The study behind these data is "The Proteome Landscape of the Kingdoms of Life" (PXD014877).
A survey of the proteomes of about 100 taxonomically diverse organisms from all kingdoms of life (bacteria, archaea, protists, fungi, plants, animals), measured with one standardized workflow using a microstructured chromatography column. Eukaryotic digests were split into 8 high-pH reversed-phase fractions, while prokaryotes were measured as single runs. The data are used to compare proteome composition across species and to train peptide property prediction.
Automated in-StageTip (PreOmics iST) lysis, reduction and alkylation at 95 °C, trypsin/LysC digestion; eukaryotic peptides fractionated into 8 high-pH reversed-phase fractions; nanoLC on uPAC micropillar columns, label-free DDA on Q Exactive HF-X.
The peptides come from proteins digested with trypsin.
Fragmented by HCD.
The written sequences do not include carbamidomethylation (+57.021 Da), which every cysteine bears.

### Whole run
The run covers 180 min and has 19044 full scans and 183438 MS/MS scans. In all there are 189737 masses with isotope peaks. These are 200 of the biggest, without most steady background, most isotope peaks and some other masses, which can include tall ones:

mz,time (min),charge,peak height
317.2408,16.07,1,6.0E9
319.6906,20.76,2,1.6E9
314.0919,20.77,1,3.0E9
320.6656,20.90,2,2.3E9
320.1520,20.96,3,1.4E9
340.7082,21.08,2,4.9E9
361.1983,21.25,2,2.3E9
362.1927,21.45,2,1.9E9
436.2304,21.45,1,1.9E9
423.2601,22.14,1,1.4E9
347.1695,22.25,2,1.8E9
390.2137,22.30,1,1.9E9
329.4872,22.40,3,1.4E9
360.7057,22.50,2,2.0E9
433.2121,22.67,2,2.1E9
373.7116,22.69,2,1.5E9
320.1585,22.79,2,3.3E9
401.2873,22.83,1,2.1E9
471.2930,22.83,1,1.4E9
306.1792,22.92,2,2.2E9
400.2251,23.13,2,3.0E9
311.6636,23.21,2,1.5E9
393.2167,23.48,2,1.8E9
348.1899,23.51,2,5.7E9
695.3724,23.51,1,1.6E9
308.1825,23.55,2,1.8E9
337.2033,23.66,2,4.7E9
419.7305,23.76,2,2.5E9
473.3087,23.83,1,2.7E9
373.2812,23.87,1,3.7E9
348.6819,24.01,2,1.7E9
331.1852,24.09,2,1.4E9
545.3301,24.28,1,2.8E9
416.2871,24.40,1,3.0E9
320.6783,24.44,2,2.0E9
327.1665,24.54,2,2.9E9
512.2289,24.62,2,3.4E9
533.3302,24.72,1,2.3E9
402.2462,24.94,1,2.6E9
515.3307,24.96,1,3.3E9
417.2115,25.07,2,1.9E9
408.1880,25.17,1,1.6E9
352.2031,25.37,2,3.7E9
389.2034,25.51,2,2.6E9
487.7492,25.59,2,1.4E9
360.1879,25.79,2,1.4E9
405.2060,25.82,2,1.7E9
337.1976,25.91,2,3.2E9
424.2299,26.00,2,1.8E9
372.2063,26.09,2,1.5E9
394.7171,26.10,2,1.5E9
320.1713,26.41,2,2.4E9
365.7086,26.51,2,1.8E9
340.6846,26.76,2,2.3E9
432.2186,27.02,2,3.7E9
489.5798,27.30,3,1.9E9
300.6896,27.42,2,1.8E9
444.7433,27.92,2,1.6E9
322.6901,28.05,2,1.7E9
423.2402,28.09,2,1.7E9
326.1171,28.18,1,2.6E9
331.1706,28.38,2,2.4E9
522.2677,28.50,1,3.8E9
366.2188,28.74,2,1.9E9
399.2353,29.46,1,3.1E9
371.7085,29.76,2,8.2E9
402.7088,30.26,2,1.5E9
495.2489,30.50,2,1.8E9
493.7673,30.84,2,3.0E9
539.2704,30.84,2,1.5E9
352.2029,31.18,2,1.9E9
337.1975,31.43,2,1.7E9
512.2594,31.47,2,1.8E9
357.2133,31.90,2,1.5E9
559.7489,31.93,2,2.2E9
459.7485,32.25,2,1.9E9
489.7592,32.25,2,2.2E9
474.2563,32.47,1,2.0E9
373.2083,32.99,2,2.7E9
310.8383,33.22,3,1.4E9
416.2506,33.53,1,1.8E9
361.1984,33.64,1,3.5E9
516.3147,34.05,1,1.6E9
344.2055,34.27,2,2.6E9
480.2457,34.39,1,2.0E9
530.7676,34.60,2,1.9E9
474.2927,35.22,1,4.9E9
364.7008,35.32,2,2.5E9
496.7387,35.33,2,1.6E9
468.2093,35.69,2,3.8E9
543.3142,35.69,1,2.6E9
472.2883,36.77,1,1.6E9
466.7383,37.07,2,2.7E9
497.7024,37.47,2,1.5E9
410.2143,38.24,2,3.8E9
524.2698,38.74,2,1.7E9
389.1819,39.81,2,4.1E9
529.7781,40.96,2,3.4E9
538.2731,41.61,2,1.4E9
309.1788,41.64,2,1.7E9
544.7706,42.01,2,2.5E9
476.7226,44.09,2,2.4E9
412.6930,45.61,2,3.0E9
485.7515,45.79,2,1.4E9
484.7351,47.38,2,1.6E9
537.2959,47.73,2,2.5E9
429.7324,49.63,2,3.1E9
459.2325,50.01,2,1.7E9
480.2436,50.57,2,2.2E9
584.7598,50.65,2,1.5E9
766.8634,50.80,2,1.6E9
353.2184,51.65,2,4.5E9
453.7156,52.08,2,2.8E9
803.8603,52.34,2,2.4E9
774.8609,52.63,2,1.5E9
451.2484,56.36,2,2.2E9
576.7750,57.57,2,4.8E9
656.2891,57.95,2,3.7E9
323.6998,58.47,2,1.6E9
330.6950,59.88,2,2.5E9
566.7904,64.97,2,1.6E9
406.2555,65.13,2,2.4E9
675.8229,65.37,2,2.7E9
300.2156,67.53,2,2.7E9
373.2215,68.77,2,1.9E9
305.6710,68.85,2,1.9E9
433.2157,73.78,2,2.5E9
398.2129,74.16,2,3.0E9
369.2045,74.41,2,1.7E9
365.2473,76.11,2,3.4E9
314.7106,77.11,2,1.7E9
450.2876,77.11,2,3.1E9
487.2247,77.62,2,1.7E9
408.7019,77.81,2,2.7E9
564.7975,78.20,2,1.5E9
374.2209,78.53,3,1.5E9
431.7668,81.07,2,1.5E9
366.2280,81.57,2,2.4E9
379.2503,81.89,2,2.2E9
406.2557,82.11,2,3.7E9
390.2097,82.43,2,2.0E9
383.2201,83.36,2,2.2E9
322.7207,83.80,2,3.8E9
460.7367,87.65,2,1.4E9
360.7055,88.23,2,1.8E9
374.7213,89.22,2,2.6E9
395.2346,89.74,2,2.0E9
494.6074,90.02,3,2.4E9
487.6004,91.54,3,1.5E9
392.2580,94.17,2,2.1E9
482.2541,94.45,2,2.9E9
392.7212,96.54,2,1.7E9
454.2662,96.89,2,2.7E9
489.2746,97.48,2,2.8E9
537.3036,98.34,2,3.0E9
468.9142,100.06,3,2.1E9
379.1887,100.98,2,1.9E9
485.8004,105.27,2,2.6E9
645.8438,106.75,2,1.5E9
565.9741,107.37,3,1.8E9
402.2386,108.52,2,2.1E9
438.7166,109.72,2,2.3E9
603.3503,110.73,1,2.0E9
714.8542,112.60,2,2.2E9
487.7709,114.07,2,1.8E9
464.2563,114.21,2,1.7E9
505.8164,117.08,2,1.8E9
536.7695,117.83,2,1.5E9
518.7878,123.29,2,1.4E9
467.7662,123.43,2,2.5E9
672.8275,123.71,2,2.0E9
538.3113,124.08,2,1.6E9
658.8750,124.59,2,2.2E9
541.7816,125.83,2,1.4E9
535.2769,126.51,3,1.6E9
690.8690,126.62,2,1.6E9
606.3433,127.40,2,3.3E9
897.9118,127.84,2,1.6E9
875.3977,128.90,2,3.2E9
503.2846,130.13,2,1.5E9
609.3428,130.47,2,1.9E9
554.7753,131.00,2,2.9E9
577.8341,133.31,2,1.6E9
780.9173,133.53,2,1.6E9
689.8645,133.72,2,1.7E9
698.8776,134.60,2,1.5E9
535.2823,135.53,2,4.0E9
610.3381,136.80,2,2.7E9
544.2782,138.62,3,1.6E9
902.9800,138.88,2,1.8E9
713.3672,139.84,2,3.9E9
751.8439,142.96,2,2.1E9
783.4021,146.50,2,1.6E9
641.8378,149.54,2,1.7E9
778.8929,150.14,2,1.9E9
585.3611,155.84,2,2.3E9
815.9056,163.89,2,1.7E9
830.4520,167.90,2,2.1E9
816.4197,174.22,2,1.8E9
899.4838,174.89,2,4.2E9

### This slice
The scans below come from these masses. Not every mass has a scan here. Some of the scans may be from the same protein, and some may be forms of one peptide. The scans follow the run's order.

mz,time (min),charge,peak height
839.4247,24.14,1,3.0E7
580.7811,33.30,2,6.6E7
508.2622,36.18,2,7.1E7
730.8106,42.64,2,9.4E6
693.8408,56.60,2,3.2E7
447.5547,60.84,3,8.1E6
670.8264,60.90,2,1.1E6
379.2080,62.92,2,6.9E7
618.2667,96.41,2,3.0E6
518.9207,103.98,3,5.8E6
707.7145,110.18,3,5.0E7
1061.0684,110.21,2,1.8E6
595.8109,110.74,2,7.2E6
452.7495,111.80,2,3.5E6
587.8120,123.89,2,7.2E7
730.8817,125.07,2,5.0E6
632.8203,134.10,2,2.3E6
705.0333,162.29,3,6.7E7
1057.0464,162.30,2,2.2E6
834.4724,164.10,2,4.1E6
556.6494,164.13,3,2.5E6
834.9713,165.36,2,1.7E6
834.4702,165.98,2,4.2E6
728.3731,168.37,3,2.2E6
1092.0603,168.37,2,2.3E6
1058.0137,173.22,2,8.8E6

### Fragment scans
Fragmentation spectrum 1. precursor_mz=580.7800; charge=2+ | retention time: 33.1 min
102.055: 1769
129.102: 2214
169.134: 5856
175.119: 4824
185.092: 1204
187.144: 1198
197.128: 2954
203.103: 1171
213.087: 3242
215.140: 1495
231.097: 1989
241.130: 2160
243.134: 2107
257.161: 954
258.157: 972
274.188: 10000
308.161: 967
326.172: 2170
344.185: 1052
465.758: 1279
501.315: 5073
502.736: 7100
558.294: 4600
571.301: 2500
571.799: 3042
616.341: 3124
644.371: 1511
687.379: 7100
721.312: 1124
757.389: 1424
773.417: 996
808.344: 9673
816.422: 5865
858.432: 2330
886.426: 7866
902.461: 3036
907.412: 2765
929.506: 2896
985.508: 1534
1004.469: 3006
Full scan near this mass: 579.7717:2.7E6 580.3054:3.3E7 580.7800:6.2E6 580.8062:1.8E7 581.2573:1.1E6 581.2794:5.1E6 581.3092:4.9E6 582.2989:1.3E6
Assignment: GVPVSNEDSTR
Estimated confidence: very high, 99%
Explained peaks: 102.055 -> imm. E, 129.102 -> a2+, 175.119 -> y1+, 258.157 -> y2-H2O+, 502.736 -> y9++, 721.312 -> y6+, 808.344 -> y7+, 907.412 -> y8+, 1004.469 -> y9+

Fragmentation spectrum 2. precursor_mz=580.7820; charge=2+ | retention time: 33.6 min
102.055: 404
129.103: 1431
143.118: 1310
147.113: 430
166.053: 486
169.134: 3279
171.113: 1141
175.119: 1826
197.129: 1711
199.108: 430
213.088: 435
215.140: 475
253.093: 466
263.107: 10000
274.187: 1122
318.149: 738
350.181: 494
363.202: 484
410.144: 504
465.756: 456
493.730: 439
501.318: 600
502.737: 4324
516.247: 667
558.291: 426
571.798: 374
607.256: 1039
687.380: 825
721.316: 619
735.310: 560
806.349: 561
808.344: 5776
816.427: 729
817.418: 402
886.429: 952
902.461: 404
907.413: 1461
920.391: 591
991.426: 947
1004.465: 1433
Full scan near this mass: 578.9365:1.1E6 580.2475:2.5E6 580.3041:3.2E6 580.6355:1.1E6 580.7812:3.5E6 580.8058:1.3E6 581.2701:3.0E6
The same precursor as scan 1. Shared peaks include scan 1's y1+, y6+, y7+, y8+, y9+ and y9++.
Assignment: GVPVSNEDSTR
Estimated confidence: very high, 99%
Explained peaks: 102.055 -> imm. E, 129.103 -> a2+, 175.119 -> y1+, 363.202 -> y3+, 493.730 -> y9-H2O++, 502.737 -> y9++, 721.316 -> y6+, 808.344 -> y7+, 907.413 -> y8+, 1004.465 -> y9+
Another precursor seems to contribute: AVANAQGEMDR, 2+, precursor 581.27. Ions: 171.113 -> b2+, 607.256 -> y5+, 735.310 -> y6+, 806.349 -> y7+, 920.391 -> y8+, 991.426 -> y9+

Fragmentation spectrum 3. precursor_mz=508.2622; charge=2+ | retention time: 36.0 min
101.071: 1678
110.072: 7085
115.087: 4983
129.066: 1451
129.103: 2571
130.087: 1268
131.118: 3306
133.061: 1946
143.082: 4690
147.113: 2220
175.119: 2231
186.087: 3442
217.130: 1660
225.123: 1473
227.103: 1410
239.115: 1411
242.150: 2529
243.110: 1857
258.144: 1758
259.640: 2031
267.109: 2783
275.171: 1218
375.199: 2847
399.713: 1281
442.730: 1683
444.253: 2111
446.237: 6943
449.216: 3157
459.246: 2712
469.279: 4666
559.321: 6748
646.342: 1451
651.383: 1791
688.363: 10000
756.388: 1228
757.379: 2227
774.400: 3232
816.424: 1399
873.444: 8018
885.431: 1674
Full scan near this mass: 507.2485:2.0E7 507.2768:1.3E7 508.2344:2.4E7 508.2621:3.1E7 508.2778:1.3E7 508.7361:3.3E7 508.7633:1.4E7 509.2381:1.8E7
Assignment: AAGQELAAER
Estimated confidence: very high, 99%
Explained peaks: 101.071 -> imm. Q, 115.087 -> a2+, 129.066 -> internal-AG, 143.082 -> b2+, 175.119 -> y1+, 186.087 -> internal-GQ, 375.199 -> y3+, 399.713 -> y7-H2O++, 446.237 -> y4+, 559.321 -> y5+, 688.363 -> y6+, 816.424 -> y7+, 873.444 -> y8+

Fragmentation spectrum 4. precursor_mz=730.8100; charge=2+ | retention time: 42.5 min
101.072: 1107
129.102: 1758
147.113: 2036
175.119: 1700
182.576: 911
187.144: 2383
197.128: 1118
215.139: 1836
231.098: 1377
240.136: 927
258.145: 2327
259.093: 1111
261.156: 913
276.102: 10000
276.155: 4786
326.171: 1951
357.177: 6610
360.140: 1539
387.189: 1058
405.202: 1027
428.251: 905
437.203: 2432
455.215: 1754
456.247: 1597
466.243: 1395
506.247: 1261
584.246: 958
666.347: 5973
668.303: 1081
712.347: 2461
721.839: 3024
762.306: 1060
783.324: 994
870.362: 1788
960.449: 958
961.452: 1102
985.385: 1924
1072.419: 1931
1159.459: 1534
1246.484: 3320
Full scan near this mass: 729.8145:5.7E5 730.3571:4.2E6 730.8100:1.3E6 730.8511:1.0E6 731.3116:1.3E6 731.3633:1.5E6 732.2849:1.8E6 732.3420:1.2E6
Assignment: LTSSSDSDSDFGSR
Estimated confidence: very high, 99%
Explained peaks: 175.119 -> y1+, 187.144 -> a2+, 197.128 -> b2-H2O+, 215.139 -> b2+, 466.243 -> y4+, 668.303 -> y6+, 783.324 -> y7+, 870.362 -> y8+, 985.385 -> y9+, 1072.419 -> y10+, 1159.459 -> y11+, 1246.484 -> y12+

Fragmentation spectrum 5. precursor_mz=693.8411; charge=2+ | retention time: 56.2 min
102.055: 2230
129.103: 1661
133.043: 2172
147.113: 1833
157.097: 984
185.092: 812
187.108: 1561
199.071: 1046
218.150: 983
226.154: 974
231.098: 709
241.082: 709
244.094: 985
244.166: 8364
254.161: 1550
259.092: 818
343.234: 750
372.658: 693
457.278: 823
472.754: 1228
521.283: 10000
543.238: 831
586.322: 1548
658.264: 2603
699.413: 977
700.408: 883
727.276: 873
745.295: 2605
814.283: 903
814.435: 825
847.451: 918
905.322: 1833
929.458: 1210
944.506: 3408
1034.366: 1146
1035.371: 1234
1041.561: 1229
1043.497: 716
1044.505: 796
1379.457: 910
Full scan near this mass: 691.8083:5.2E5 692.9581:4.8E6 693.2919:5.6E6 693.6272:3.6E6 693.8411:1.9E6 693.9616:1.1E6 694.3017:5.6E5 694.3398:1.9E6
Assignment: EESPPSEATAAVAK
Estimated confidence: high, 90%
Explained peaks: 102.055 -> a1+, 129.103 -> y1-H2O+, 147.113 -> y1+, 218.150 -> y2+, 231.098 -> a2+, 241.082 -> b2-H2O+, 259.092 -> b2+, 472.754 -> y10++, 521.283 -> y11++, 847.451 -> y9+, 944.506 -> y10+, 1041.561 -> y11+
Another precursor seems to contribute: RPCEDSCENDDIENVPK, 3+, precursor 692.96. Ions: 244.166 -> y2+, 254.161 -> b2+, 343.234 -> y3+, 457.278 -> y4+, 543.238 -> b4+, 586.322 -> y5+, 658.264 -> b5+, 745.295 -> b6+, 814.435 -> y7+, 905.322 -> b7+, 929.458 -> y8+, 1034.366 -> b8+, 1043.497 -> y9+

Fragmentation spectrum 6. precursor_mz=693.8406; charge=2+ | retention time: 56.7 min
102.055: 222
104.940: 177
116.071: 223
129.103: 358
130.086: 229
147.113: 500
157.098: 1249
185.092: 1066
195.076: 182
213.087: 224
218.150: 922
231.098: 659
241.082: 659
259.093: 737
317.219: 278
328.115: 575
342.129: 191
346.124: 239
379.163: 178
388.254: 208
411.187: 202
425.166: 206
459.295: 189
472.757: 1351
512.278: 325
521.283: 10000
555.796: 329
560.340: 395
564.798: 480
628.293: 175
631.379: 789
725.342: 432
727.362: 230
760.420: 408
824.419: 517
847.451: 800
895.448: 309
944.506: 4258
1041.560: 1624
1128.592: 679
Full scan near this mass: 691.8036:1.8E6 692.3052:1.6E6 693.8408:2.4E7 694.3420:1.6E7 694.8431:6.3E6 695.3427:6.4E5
Same precursor as scan 5. Shared peaks include scan 5's b2+, y1+, y2+, y9+, y10+, y10++, y11+ and y11++.
Assignment: EESPPSEATAAVAK
Estimated confidence: very high, 99%
Explained peaks: 102.055 -> a1+, 129.103 -> y1-H2O+, 130.086 -> y1-NH3+, 147.113 -> y1+, 157.098 -> internal-SP-CO, 185.092 -> internal-SP, 218.150 -> y2+, 231.098 -> a2+, 241.082 -> b2-H2O+, 259.093 -> b2+, 317.219 -> y3+, 328.115 -> b3-H2O+, 346.124 -> b3+, 388.254 -> y4+, 411.187 -> internal-ESPP, 425.166 -> b4-H2O+, 459.295 -> y5+, 472.757 -> y10++, 512.278 -> y11-H2O++, 521.283 -> y11++, 555.796 -> y12-H2O++, 560.340 -> y6+, 564.798 -> y12++, 631.379 -> y7+, 760.420 -> y8+, 847.451 -> y9+, 944.506 -> y10+, 1041.560 -> y11+, 1128.592 -> y12+

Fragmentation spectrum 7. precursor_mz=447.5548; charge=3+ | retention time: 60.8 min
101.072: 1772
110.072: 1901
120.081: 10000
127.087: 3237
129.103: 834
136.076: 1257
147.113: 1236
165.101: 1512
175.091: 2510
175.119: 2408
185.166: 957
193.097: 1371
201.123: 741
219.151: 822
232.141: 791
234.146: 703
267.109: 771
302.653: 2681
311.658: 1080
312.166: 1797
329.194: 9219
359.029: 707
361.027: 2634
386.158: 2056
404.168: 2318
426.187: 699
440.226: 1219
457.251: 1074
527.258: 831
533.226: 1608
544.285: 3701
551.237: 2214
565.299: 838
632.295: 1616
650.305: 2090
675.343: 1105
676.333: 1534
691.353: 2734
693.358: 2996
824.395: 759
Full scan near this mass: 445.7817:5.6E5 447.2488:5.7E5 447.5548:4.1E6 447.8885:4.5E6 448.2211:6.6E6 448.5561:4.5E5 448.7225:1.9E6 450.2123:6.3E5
Assignment: EHHFVFSQPGR
Estimated confidence: very high, 99%
Explained peaks: 101.072 -> imm. Q, 110.072 -> imm. H, 120.081 -> imm. F, 165.101 -> y3++, 175.119 -> y1+, 232.141 -> y2+, 267.109 -> b2+, 312.166 -> y3-NH3+, 329.194 -> y3+, 386.158 -> b3-H2O+, 404.168 -> b3+, 440.226 -> y4-NH3+, 457.251 -> y4+, 527.258 -> y5-NH3+, 533.226 -> b4-H2O+, 544.285 -> y5+, 551.237 -> b4+, 632.295 -> b5-H2O+, 650.305 -> b5+, 691.353 -> y6+

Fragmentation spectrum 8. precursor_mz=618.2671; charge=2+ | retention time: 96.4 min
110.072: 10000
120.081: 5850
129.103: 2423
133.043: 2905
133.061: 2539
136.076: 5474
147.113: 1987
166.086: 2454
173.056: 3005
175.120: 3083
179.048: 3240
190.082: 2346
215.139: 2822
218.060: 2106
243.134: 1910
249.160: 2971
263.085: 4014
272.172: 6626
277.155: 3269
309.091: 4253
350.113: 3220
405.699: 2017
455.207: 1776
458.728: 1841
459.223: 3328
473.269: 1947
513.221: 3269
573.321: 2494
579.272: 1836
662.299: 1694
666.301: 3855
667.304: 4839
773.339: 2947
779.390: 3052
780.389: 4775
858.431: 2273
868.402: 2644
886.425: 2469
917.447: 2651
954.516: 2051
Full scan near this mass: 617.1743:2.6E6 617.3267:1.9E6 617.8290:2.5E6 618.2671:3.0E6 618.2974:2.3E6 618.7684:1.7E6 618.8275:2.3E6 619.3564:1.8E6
Assignment: GHGNFPYLCGN
Estimated confidence: very high, 99%
Explained peaks: 110.072 -> imm. H, 120.081 -> imm. F, 133.043 -> imm. C(cam), 133.061 -> y1+, 136.076 -> imm. Y, 173.056 -> y2-NH3+, 190.082 -> y2+, 350.113 -> y3+, 513.221 -> b5+, 773.339 -> b7+, 858.431 -> a8+, 886.425 -> b8+

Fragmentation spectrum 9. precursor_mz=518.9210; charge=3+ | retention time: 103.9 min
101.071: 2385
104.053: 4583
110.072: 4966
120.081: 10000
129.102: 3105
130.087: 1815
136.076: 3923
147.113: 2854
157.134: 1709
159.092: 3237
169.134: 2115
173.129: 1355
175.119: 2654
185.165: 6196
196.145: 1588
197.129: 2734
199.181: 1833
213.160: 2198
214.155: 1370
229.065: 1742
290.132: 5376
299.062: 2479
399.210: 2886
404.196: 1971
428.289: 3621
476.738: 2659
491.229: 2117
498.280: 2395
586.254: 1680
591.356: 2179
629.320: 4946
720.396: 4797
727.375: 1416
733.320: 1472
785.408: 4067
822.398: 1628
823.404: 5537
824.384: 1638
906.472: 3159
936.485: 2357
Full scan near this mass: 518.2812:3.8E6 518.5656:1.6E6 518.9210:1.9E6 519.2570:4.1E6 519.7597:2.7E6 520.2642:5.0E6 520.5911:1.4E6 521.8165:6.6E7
Assignment: no peptide assigned

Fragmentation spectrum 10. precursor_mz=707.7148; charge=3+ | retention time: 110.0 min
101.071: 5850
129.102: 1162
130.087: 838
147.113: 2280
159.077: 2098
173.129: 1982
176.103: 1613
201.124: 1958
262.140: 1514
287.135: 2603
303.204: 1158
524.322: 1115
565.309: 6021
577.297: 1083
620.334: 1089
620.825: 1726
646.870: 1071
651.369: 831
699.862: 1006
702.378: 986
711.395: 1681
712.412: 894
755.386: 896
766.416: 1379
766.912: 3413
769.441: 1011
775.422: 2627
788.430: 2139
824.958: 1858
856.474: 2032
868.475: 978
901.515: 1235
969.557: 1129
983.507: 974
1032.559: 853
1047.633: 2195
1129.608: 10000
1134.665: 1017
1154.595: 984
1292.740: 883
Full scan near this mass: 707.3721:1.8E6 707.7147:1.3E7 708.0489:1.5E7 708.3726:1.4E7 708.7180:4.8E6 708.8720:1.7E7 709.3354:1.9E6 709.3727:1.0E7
Assignment: LSGNTVQESASPHLQGLVGVK
Estimated confidence: high, 90%
Explained peaks: 101.071 -> imm. Q, 129.102 -> y1-H2O+, 130.087 -> y1-NH3+, 147.113 -> y1+, 173.129 -> a2+, 201.124 -> b2+, 303.204 -> y3+, 524.322 -> y10++, 646.870 -> y13++, 711.395 -> y14++, 766.416 -> y15-H2O++, 766.912 -> y15-NH3++, 775.422 -> y15++, 824.958 -> y16++, 1047.633 -> y10+, 1134.665 -> y11+, 1292.740 -> y13+

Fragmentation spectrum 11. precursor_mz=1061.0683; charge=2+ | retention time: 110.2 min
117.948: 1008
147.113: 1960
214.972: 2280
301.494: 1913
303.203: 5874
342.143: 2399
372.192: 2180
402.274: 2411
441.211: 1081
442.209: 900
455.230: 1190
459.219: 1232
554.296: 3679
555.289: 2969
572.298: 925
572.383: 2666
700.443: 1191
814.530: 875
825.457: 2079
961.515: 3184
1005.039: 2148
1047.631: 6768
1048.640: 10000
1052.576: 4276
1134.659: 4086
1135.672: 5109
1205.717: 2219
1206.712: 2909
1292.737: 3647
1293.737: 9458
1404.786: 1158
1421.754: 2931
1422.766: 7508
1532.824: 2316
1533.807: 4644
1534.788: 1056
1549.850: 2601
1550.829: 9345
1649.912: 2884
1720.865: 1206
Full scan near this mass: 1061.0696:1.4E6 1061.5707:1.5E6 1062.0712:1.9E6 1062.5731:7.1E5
The same neutral mass as scan 10, in a different charge state and at about the same time. Shared peaks include that scan's y1+, y3+, y10+, y11+ and y13+.
Assignment: LSGNTVQESASPHLQGLVGVK
Estimated confidence: very high, 99%
Explained peaks: 147.113 -> y1+, 303.203 -> y3+, 372.192 -> b4+, 402.274 -> y4+, 455.230 -> b5-H2O+, 554.296 -> b6-H2O+, 572.298 -> b6+, 572.383 -> y6+, 700.443 -> y7+, 1047.631 -> y10+, 1052.576 -> prec-NH3++, 1134.659 -> y11+, 1135.672 -> y11+ M+1, 1205.717 -> y12+, 1206.712 -> y12+ M+1, 1292.737 -> y13+, 1421.754 -> y14+, 1532.824 -> y15-NH3+, 1549.850 -> y15+

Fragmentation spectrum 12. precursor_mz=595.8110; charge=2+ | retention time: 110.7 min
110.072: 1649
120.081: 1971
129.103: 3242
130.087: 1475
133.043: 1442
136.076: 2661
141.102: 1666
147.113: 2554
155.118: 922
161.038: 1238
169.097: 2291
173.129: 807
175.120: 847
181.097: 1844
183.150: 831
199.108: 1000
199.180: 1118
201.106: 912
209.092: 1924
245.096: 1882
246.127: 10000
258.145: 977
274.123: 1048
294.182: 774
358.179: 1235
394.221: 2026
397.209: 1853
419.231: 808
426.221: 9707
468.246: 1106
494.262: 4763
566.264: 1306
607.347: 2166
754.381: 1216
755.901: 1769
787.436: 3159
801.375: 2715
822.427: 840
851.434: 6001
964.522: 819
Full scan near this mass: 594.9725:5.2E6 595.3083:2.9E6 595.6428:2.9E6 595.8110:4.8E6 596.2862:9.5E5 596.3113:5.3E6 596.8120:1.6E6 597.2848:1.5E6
Assignment: EPLPM[Oxidation]LPSYK
Estimated confidence: very high, 99%
Explained peaks: 129.103 -> y1-H2O+, 130.087 -> y1-NH3+, 136.076 -> imm. Y, 147.113 -> y1+, 199.108 -> a2+, 209.092 -> b2-H2O+, 245.096 -> internal-PM[Oxidation], 358.179 -> internal-LPM[Oxidation], 394.221 -> y7-CH4SO++, 397.209 -> y3+, 419.231 -> b4-H2O+, 426.221 -> y7++, 494.262 -> y4+, 566.264 -> b5-H2O+, 607.347 -> y5+, 754.381 -> y6+, 787.436 -> y7-CH4SO+, 851.434 -> y7+, 964.522 -> y8+

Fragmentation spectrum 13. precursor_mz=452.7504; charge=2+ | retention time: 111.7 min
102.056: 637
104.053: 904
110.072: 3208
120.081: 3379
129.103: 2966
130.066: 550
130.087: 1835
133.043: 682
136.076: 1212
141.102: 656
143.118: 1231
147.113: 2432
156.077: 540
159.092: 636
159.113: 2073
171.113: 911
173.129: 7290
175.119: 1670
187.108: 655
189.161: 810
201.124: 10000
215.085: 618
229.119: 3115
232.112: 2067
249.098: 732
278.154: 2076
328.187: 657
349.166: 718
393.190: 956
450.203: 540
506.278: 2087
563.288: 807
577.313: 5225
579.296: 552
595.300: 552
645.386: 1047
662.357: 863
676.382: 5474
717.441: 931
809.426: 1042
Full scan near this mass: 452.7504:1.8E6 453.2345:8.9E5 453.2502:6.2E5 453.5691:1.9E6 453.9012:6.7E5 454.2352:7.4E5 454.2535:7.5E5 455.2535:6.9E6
Assignment: DIVALMSR
Estimated confidence: very high, 99%
Explained peaks: 104.053 -> imm. M, 143.118 -> internal-VA-CO, 171.113 -> internal-VA, 175.119 -> y1+, 201.124 -> a2+, 229.119 -> b2+, 328.187 -> b3+, 393.190 -> y3+, 506.278 -> y4+, 577.313 -> y5+, 676.382 -> y6+

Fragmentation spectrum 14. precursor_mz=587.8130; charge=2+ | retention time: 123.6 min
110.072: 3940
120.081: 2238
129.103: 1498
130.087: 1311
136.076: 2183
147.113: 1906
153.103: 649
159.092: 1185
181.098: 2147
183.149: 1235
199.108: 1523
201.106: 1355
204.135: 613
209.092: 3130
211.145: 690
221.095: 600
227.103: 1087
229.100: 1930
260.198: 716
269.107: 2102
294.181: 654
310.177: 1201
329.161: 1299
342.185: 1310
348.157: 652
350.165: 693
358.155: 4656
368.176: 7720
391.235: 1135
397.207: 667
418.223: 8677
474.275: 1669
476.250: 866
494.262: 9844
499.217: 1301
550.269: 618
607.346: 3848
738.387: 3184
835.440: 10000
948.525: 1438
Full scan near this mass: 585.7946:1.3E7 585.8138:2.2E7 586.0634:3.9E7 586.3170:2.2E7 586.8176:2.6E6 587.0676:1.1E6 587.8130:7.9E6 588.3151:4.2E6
Relative to scan 12, the neutral mass is about 16.00 Da lighter. Recurring here: scan 12's y1+, y3+, y4+ and y5+. Shifted by that mass, divided by the ion's charge: that scan's y6+ to 738.387, y7+ to 835.440, y7++ to 418.223, y8+ to 948.525.
Assignment: EPLPMLPSYK
Estimated confidence: very high, 99%
Explained peaks: 129.103 -> y1-H2O+, 130.087 -> y1-NH3+, 136.076 -> imm. Y, 147.113 -> y1+, 183.149 -> internal-PL-CO, 199.108 -> a2+, 201.106 -> internal-PM-CO, 209.092 -> b2-H2O+, 211.145 -> internal-PL, 227.103 -> b2+, 229.100 -> internal-PM, 310.177 -> y2+, 342.185 -> internal-LPM, 348.157 -> internal-PSY, 397.207 -> y3+, 418.223 -> y7++, 476.250 -> y4-H2O+, 494.262 -> y4+, 550.269 -> b5-H2O+, 607.346 -> y5+, 738.387 -> y6+, 835.440 -> y7+, 948.525 -> y8+

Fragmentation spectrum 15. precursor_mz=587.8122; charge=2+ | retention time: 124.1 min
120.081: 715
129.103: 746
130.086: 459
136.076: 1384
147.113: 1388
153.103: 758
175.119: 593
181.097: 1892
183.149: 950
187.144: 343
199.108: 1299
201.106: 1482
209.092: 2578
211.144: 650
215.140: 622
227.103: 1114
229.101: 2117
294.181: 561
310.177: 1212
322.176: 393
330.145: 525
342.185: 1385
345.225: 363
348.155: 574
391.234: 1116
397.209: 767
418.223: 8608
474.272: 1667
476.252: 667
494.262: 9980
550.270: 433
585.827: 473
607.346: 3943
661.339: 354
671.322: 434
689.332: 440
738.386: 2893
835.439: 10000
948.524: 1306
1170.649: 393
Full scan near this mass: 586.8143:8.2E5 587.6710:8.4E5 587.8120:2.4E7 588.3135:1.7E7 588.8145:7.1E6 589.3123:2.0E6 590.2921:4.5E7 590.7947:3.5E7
Same precursor as scan 14. Shared peaks include that scan's y2+, y3+, y4+, y5+, y6+, y7+, y7++ and y8+.
Assignment: EPLPMLPSYK
Estimated confidence: very high, 99%
Explained peaks: 129.103 -> y1-H2O+, 130.086 -> y1-NH3+, 136.076 -> imm. Y, 147.113 -> y1+, 183.149 -> internal-PL-CO, 199.108 -> a2+, 201.106 -> internal-PM-CO, 209.092 -> b2-H2O+, 211.144 -> internal-PL, 227.103 -> b2+, 229.101 -> internal-PM, 310.177 -> y2+, 322.176 -> b3-H2O+, 330.145 -> internal-PSY-H2O, 342.185 -> internal-LPM, 348.155 -> internal-PSY, 397.209 -> y3+, 418.223 -> y7++, 476.252 -> y4-H2O+, 494.262 -> y4+, 550.270 -> b5-H2O+, 607.346 -> y5+, 689.332 -> internal-PMLPSY, 738.386 -> y6+, 835.439 -> y7+, 948.524 -> y8+

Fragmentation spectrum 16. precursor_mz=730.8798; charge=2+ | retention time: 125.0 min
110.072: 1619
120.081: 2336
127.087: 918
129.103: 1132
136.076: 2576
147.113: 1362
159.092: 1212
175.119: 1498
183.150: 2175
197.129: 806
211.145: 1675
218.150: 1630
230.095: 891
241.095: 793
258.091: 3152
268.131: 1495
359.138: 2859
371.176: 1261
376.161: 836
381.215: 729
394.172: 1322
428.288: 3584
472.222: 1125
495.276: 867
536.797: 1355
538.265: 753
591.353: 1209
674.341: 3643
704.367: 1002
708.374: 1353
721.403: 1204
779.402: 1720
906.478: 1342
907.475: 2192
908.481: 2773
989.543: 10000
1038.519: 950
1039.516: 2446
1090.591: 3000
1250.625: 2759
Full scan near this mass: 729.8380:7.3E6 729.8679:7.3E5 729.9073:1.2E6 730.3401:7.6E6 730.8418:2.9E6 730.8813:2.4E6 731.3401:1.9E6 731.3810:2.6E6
Assignment: IPCTPLAAVAYER
Estimated confidence: very high, 99%
Explained peaks: 136.076 -> imm. Y, 175.119 -> y1+, 183.150 -> a2+, 211.145 -> b2+, 230.095 -> internal-PC-CO, 258.091 -> internal-PC, 359.138 -> internal-PCT, 371.176 -> b3+, 472.222 -> b4+, 495.276 -> y9++, 536.797 -> y10-H2O++, 538.265 -> y4+, 674.341 -> y12++, 708.374 -> y6+, 779.402 -> y7+, 989.543 -> y9+, 1090.591 -> y10+, 1250.625 -> y11+

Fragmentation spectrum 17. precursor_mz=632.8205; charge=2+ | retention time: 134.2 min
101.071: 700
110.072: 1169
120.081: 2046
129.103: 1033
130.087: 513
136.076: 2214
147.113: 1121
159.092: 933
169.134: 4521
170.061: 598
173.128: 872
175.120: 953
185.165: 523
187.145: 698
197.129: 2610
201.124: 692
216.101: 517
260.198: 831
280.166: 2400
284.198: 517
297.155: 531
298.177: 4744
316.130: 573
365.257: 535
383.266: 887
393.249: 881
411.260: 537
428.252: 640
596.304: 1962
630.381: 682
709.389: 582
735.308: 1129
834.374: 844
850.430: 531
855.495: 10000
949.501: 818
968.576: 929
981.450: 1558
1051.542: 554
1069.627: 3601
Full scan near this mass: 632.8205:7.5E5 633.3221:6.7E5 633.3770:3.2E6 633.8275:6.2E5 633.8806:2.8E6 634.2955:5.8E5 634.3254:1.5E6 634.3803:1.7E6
Assignment: WEVCLTLSEK
Estimated confidence: low, 50%
Explained peaks: 129.103 -> y1-H2O+, 130.087 -> y1-NH3+, 147.113 -> y1+, 159.092 -> imm. W, 316.130 -> b2+, 850.430 -> y7+, 949.501 -> y8+

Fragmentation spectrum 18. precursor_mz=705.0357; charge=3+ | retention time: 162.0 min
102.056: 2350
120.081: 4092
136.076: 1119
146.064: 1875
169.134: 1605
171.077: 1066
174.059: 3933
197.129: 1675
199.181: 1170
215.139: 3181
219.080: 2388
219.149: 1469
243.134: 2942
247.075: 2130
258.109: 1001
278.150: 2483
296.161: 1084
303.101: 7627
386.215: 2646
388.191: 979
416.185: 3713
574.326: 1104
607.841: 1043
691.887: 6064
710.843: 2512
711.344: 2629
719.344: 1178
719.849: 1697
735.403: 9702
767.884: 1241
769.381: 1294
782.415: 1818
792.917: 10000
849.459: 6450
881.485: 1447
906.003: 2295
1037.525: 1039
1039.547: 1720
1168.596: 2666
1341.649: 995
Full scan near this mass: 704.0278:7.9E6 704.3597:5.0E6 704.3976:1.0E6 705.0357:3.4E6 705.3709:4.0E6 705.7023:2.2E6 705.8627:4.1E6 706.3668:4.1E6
Assignment: [Acetyl]-MELLDSPAPLRPLHDNPR
Estimated confidence: high, 90%
Explained peaks: 102.056 -> imm. E, 146.064 -> a1+, 174.059 -> b1+, 215.139 -> internal-EL-CO, 243.134 -> internal-EL, 303.101 -> b2+, 386.215 -> y3+, 388.191 -> a3+, 416.185 -> b3+, 607.841 -> y10++, 691.887 -> y12++, 735.403 -> y13++, 792.917 -> y14++, 849.459 -> y15++, 906.003 -> y16++

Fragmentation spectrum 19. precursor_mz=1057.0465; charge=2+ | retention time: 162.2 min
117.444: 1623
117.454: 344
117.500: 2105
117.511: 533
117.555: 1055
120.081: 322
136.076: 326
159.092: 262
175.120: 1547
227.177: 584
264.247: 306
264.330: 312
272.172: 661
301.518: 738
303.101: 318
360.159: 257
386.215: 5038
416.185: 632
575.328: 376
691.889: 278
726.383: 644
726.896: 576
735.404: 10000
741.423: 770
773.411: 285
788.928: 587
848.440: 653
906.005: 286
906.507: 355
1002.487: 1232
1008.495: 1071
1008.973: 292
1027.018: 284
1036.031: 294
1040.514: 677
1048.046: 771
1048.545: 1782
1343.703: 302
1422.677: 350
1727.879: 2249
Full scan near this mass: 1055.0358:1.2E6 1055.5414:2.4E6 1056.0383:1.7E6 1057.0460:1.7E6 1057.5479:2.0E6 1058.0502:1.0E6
The same neutral mass as scan 18, at another charge and at about the same time. Recurring here: that scan's b2+, b3+, y3+, y12++, y13++ and y16++.
Assignment: [Acetyl]-MELLDSPAPLRPLHDNPR
Estimated confidence: high, 90%
Explained peaks: 175.120 -> y1+, 227.177 -> internal-LL, 272.172 -> y2+, 303.101 -> b2+, 386.215 -> y3+, 416.185 -> b3+, 691.889 -> y12++, 726.896 -> y13-NH3++, 735.404 -> y13++, 848.440 -> y7+, 906.005 -> y16++, 906.507 -> y16++ M+1, 1048.046 -> prec-H2O++, 1048.545 -> prec-NH3++, 1727.879 -> b15+

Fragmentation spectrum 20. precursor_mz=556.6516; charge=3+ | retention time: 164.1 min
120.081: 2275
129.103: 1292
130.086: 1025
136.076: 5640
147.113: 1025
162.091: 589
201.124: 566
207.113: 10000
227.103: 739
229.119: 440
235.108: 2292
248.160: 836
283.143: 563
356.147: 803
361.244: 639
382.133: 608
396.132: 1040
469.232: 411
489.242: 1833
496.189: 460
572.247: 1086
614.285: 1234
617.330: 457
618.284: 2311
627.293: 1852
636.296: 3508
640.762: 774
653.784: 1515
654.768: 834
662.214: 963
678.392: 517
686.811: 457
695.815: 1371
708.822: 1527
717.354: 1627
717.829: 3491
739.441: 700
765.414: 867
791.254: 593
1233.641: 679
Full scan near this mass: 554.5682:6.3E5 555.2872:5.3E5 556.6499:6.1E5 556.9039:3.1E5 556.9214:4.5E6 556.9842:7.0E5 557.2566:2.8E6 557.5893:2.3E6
Assignment: LQEVLVGLVVEGEAGR
Estimated confidence: high, 90%
Explained peaks: 489.242 -> y5+, 618.284 -> y6+, 717.354 -> y7+, 739.441 -> b7+

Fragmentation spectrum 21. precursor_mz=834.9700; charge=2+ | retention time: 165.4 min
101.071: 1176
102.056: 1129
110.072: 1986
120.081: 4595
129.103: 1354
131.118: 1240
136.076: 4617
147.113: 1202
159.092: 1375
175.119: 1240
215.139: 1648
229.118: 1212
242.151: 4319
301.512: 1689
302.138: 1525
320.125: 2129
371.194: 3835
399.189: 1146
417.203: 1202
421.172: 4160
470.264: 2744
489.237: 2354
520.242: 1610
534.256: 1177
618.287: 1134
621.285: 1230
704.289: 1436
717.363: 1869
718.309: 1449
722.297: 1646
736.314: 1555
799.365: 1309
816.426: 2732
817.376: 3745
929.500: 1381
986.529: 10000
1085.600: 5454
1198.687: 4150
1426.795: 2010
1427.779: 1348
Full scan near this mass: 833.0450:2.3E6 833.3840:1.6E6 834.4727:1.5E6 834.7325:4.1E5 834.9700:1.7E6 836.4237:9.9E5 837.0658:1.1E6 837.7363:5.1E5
Assignment: LQEVLVGLVVEGEAGR isolated at M+1
Estimated confidence: very high, 99%
Explained peaks: 101.071 -> imm. Q, 102.056 -> imm. E, 175.119 -> y1+, 229.118 -> internal-EV, 242.151 -> b2+, 371.194 -> b3+, 470.264 -> b4+, 489.237 -> y5+, 618.287 -> y6+, 717.363 -> y7+, 816.426 -> y8+, 929.500 -> y9+, 986.529 -> y10+, 1085.600 -> y11+, 1198.687 -> y12+, 1426.795 -> y14+

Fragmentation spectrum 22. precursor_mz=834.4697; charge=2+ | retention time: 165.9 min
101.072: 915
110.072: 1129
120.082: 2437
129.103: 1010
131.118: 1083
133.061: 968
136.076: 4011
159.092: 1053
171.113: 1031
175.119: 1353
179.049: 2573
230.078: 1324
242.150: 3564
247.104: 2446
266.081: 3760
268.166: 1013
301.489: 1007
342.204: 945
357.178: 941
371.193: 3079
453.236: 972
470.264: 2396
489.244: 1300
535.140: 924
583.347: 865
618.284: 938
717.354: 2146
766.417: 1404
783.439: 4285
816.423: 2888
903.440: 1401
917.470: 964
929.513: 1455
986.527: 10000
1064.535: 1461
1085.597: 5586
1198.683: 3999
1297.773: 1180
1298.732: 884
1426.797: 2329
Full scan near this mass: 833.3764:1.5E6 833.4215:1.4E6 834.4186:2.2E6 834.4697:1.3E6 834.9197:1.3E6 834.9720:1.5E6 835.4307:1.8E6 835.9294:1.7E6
The same neutral mass as scan 20, in a different charge state, but 2 min later. The peaks in common include that scan's y5+, y6+ and y7+.
Assignment: LQEVLVGLVVEGEAGR
Estimated confidence: very high, 99%
Explained peaks: 101.072 -> imm. Q, 171.113 -> internal-GL, 175.119 -> y1+, 242.150 -> b2+, 342.204 -> internal-EVL, 357.178 -> internal-QEV, 371.193 -> b3+, 453.236 -> b4-NH3+, 470.264 -> b4+, 489.244 -> y5+, 583.347 -> b5+, 618.284 -> y6+, 717.354 -> y7+, 816.423 -> y8+, 929.513 -> y9+, 986.527 -> y10+, 1085.597 -> y11+, 1198.683 -> y12+, 1426.797 -> y14+

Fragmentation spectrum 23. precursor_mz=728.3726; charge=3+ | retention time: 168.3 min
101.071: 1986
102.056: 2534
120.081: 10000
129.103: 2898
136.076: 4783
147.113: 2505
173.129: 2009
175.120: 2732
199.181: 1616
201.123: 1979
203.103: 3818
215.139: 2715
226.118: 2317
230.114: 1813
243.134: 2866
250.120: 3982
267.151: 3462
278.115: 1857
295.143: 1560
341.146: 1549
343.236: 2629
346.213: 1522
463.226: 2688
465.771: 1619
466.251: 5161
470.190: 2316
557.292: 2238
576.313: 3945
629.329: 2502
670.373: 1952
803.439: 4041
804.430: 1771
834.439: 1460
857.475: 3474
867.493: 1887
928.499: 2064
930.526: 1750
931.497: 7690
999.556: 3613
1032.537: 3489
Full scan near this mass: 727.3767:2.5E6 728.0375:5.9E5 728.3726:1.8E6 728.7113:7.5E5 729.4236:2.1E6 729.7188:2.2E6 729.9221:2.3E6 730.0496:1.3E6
Assignment: NYTSVETLEITQNLINSSR isolated at M+1
Estimated confidence: high, 90%
Explained peaks: 101.071 -> imm. Q, 102.056 -> imm. E, 136.076 -> imm. Y, 175.120 -> y1+, 250.120 -> a2+, 278.115 -> b2+, 463.226 -> y4+, 466.251 -> y8++, 576.313 -> y5+, 629.329 -> y11-NH3++, 803.439 -> y7+, 931.497 -> y8+, 1032.537 -> y9+

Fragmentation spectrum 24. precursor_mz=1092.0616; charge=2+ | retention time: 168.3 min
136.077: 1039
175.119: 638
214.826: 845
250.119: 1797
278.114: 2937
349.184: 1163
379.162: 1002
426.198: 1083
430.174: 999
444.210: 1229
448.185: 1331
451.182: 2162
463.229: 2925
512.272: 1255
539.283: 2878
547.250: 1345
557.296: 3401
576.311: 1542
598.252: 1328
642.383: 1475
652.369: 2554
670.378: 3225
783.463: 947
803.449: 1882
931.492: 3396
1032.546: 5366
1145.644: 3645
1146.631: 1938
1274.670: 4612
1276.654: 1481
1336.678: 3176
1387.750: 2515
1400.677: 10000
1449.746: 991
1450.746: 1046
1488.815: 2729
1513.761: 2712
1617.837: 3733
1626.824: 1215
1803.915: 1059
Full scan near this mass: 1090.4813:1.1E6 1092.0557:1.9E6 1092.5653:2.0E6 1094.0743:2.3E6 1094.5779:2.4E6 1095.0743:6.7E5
Assignment: NYTSVETLEITQNLINSSR isolated at M+1
Estimated confidence: high, 90%
Explained peaks: 136.077 -> imm. Y, 175.119 -> y1+, 250.119 -> a2+, 278.114 -> b2+, 349.184 -> y3+, 379.162 -> b3+, 448.185 -> b4-H2O+, 463.229 -> y4+, 547.250 -> b5-H2O+, 576.311 -> y5+, 803.449 -> y7+, 931.492 -> y8+, 1032.546 -> y9+, 1145.644 -> y10+, 1274.670 -> y11+, 1387.750 -> y12+, 1488.815 -> y13+, 1617.837 -> y14+, 1803.915 -> y16+

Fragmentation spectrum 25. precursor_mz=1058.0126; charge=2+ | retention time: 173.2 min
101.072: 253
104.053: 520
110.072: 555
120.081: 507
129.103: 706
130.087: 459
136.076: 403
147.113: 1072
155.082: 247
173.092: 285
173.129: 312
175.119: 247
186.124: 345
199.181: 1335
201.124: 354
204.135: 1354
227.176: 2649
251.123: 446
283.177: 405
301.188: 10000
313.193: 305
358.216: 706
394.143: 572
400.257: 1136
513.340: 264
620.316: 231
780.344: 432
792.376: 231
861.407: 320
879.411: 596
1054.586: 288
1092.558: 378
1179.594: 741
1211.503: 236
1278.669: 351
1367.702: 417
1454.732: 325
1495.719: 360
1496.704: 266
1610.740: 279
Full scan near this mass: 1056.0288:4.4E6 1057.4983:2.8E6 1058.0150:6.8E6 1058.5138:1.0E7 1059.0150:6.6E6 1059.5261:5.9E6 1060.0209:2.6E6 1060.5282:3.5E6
Assignment: LLMFDGCVSGEYTELVPGK
Estimated confidence: very high, 99%
Explained peaks: 104.053 -> imm. M, 120.081 -> imm. F, 129.103 -> y1-H2O+, 130.087 -> y1-NH3+, 136.076 -> imm. Y, 147.113 -> y1+, 155.082 -> internal-PG, 186.124 -> y2-H2O+, 199.181 -> a2+, 204.135 -> y2+, 227.176 -> b2+, 283.177 -> y3-H2O+, 301.188 -> y3+, 358.216 -> b3+, 394.143 -> internal-MFD, 400.257 -> y4+, 513.340 -> y5+, 620.316 -> b5+, 879.411 -> y16++, 1092.558 -> y10+, 1179.594 -> y11+, 1278.669 -> y12+, 1495.719 -> y14+, 1610.740 -> y15+

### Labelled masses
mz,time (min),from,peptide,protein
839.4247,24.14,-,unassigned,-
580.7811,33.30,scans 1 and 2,GVPVSNEDSTR,AHSA2
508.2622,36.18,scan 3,AAGQELAAER,AHSA2
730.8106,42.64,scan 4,LTSSSDSDSDFGSR,TOP2A
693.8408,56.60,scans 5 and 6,EESPPSEATAAVAK,TOP2A
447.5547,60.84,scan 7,EHHFVFSQPGR,GREB1
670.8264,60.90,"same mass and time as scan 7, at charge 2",EHHFVFSQPGR,GREB1
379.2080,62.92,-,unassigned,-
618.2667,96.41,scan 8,GHGNFPYLCGN,GREB1
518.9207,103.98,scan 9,unassigned,-
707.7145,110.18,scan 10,LSGNTVQESASPHLQGLVGVK,AHSA2
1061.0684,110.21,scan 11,LSGNTVQESASPHLQGLVGVK,AHSA2
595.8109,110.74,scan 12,EPLPM[Oxidation]LPSYK,TOP2A
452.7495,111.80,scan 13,DIVALMSR,TOP2A (or a close relative)
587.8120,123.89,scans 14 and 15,EPLPMLPSYK,TOP2A
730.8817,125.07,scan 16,IPCTPLAAVAYER,GREB1
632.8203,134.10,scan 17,WEVCLTLSEK (only a guess),"TOP2A, if the peptide is right"
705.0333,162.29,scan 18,[Acetyl]-MELLDSPAPLRPLHDNPR,TOP2A
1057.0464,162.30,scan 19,[Acetyl]-MELLDSPAPLRPLHDNPR,TOP2A
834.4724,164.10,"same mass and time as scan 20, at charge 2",LQEVLVGLVVEGEAGR,AHSA2
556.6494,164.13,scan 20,LQEVLVGLVVEGEAGR,AHSA2
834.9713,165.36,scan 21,LQEVLVGLVVEGEAGR isolated at M+1,AHSA2
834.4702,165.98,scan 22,LQEVLVGLVVEGEAGR,AHSA2
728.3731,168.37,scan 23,NYTSVETLEITQNLINSSR isolated at M+1,GREB1
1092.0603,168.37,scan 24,NYTSVETLEITQNLINSSR isolated at M+1,GREB1
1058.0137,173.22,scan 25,LLMFDGCVSGEYTELVPGK,AHSA2

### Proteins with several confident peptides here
- Scans 1, 2, 3, 10, 11, 20, 21, 22 and 25: 5 peptides of AHA1, activator of heat shock 90kDa 2 (AHSA2, E1BSW0). These scans cover residues 40-55, 169-178, 180-200, 247-265 and 303-313 of its 336 residues.
- Scans 4, 5, 6, 12, 13, 14, 15, 18 and 19: 5 peptides of DNA topoisomerase 2-alpha (TOP2A, O42130). These scans cover residues 1-18, 235-242, 885-894, 1458-1471 and 1485-1498 of its 1553 residues. 1 of the peptides could also come from a close relative. Scan 17 may belong here too.
- Scans 7, 8, 16, 23 and 24: 4 peptides of Growth regulating estrogen receptor binding 1 (GREB1, A0A8V0XBC6). These scans cover residues 415-425, 948-966, 980-992 and 1535-1545 of its 1970 residues.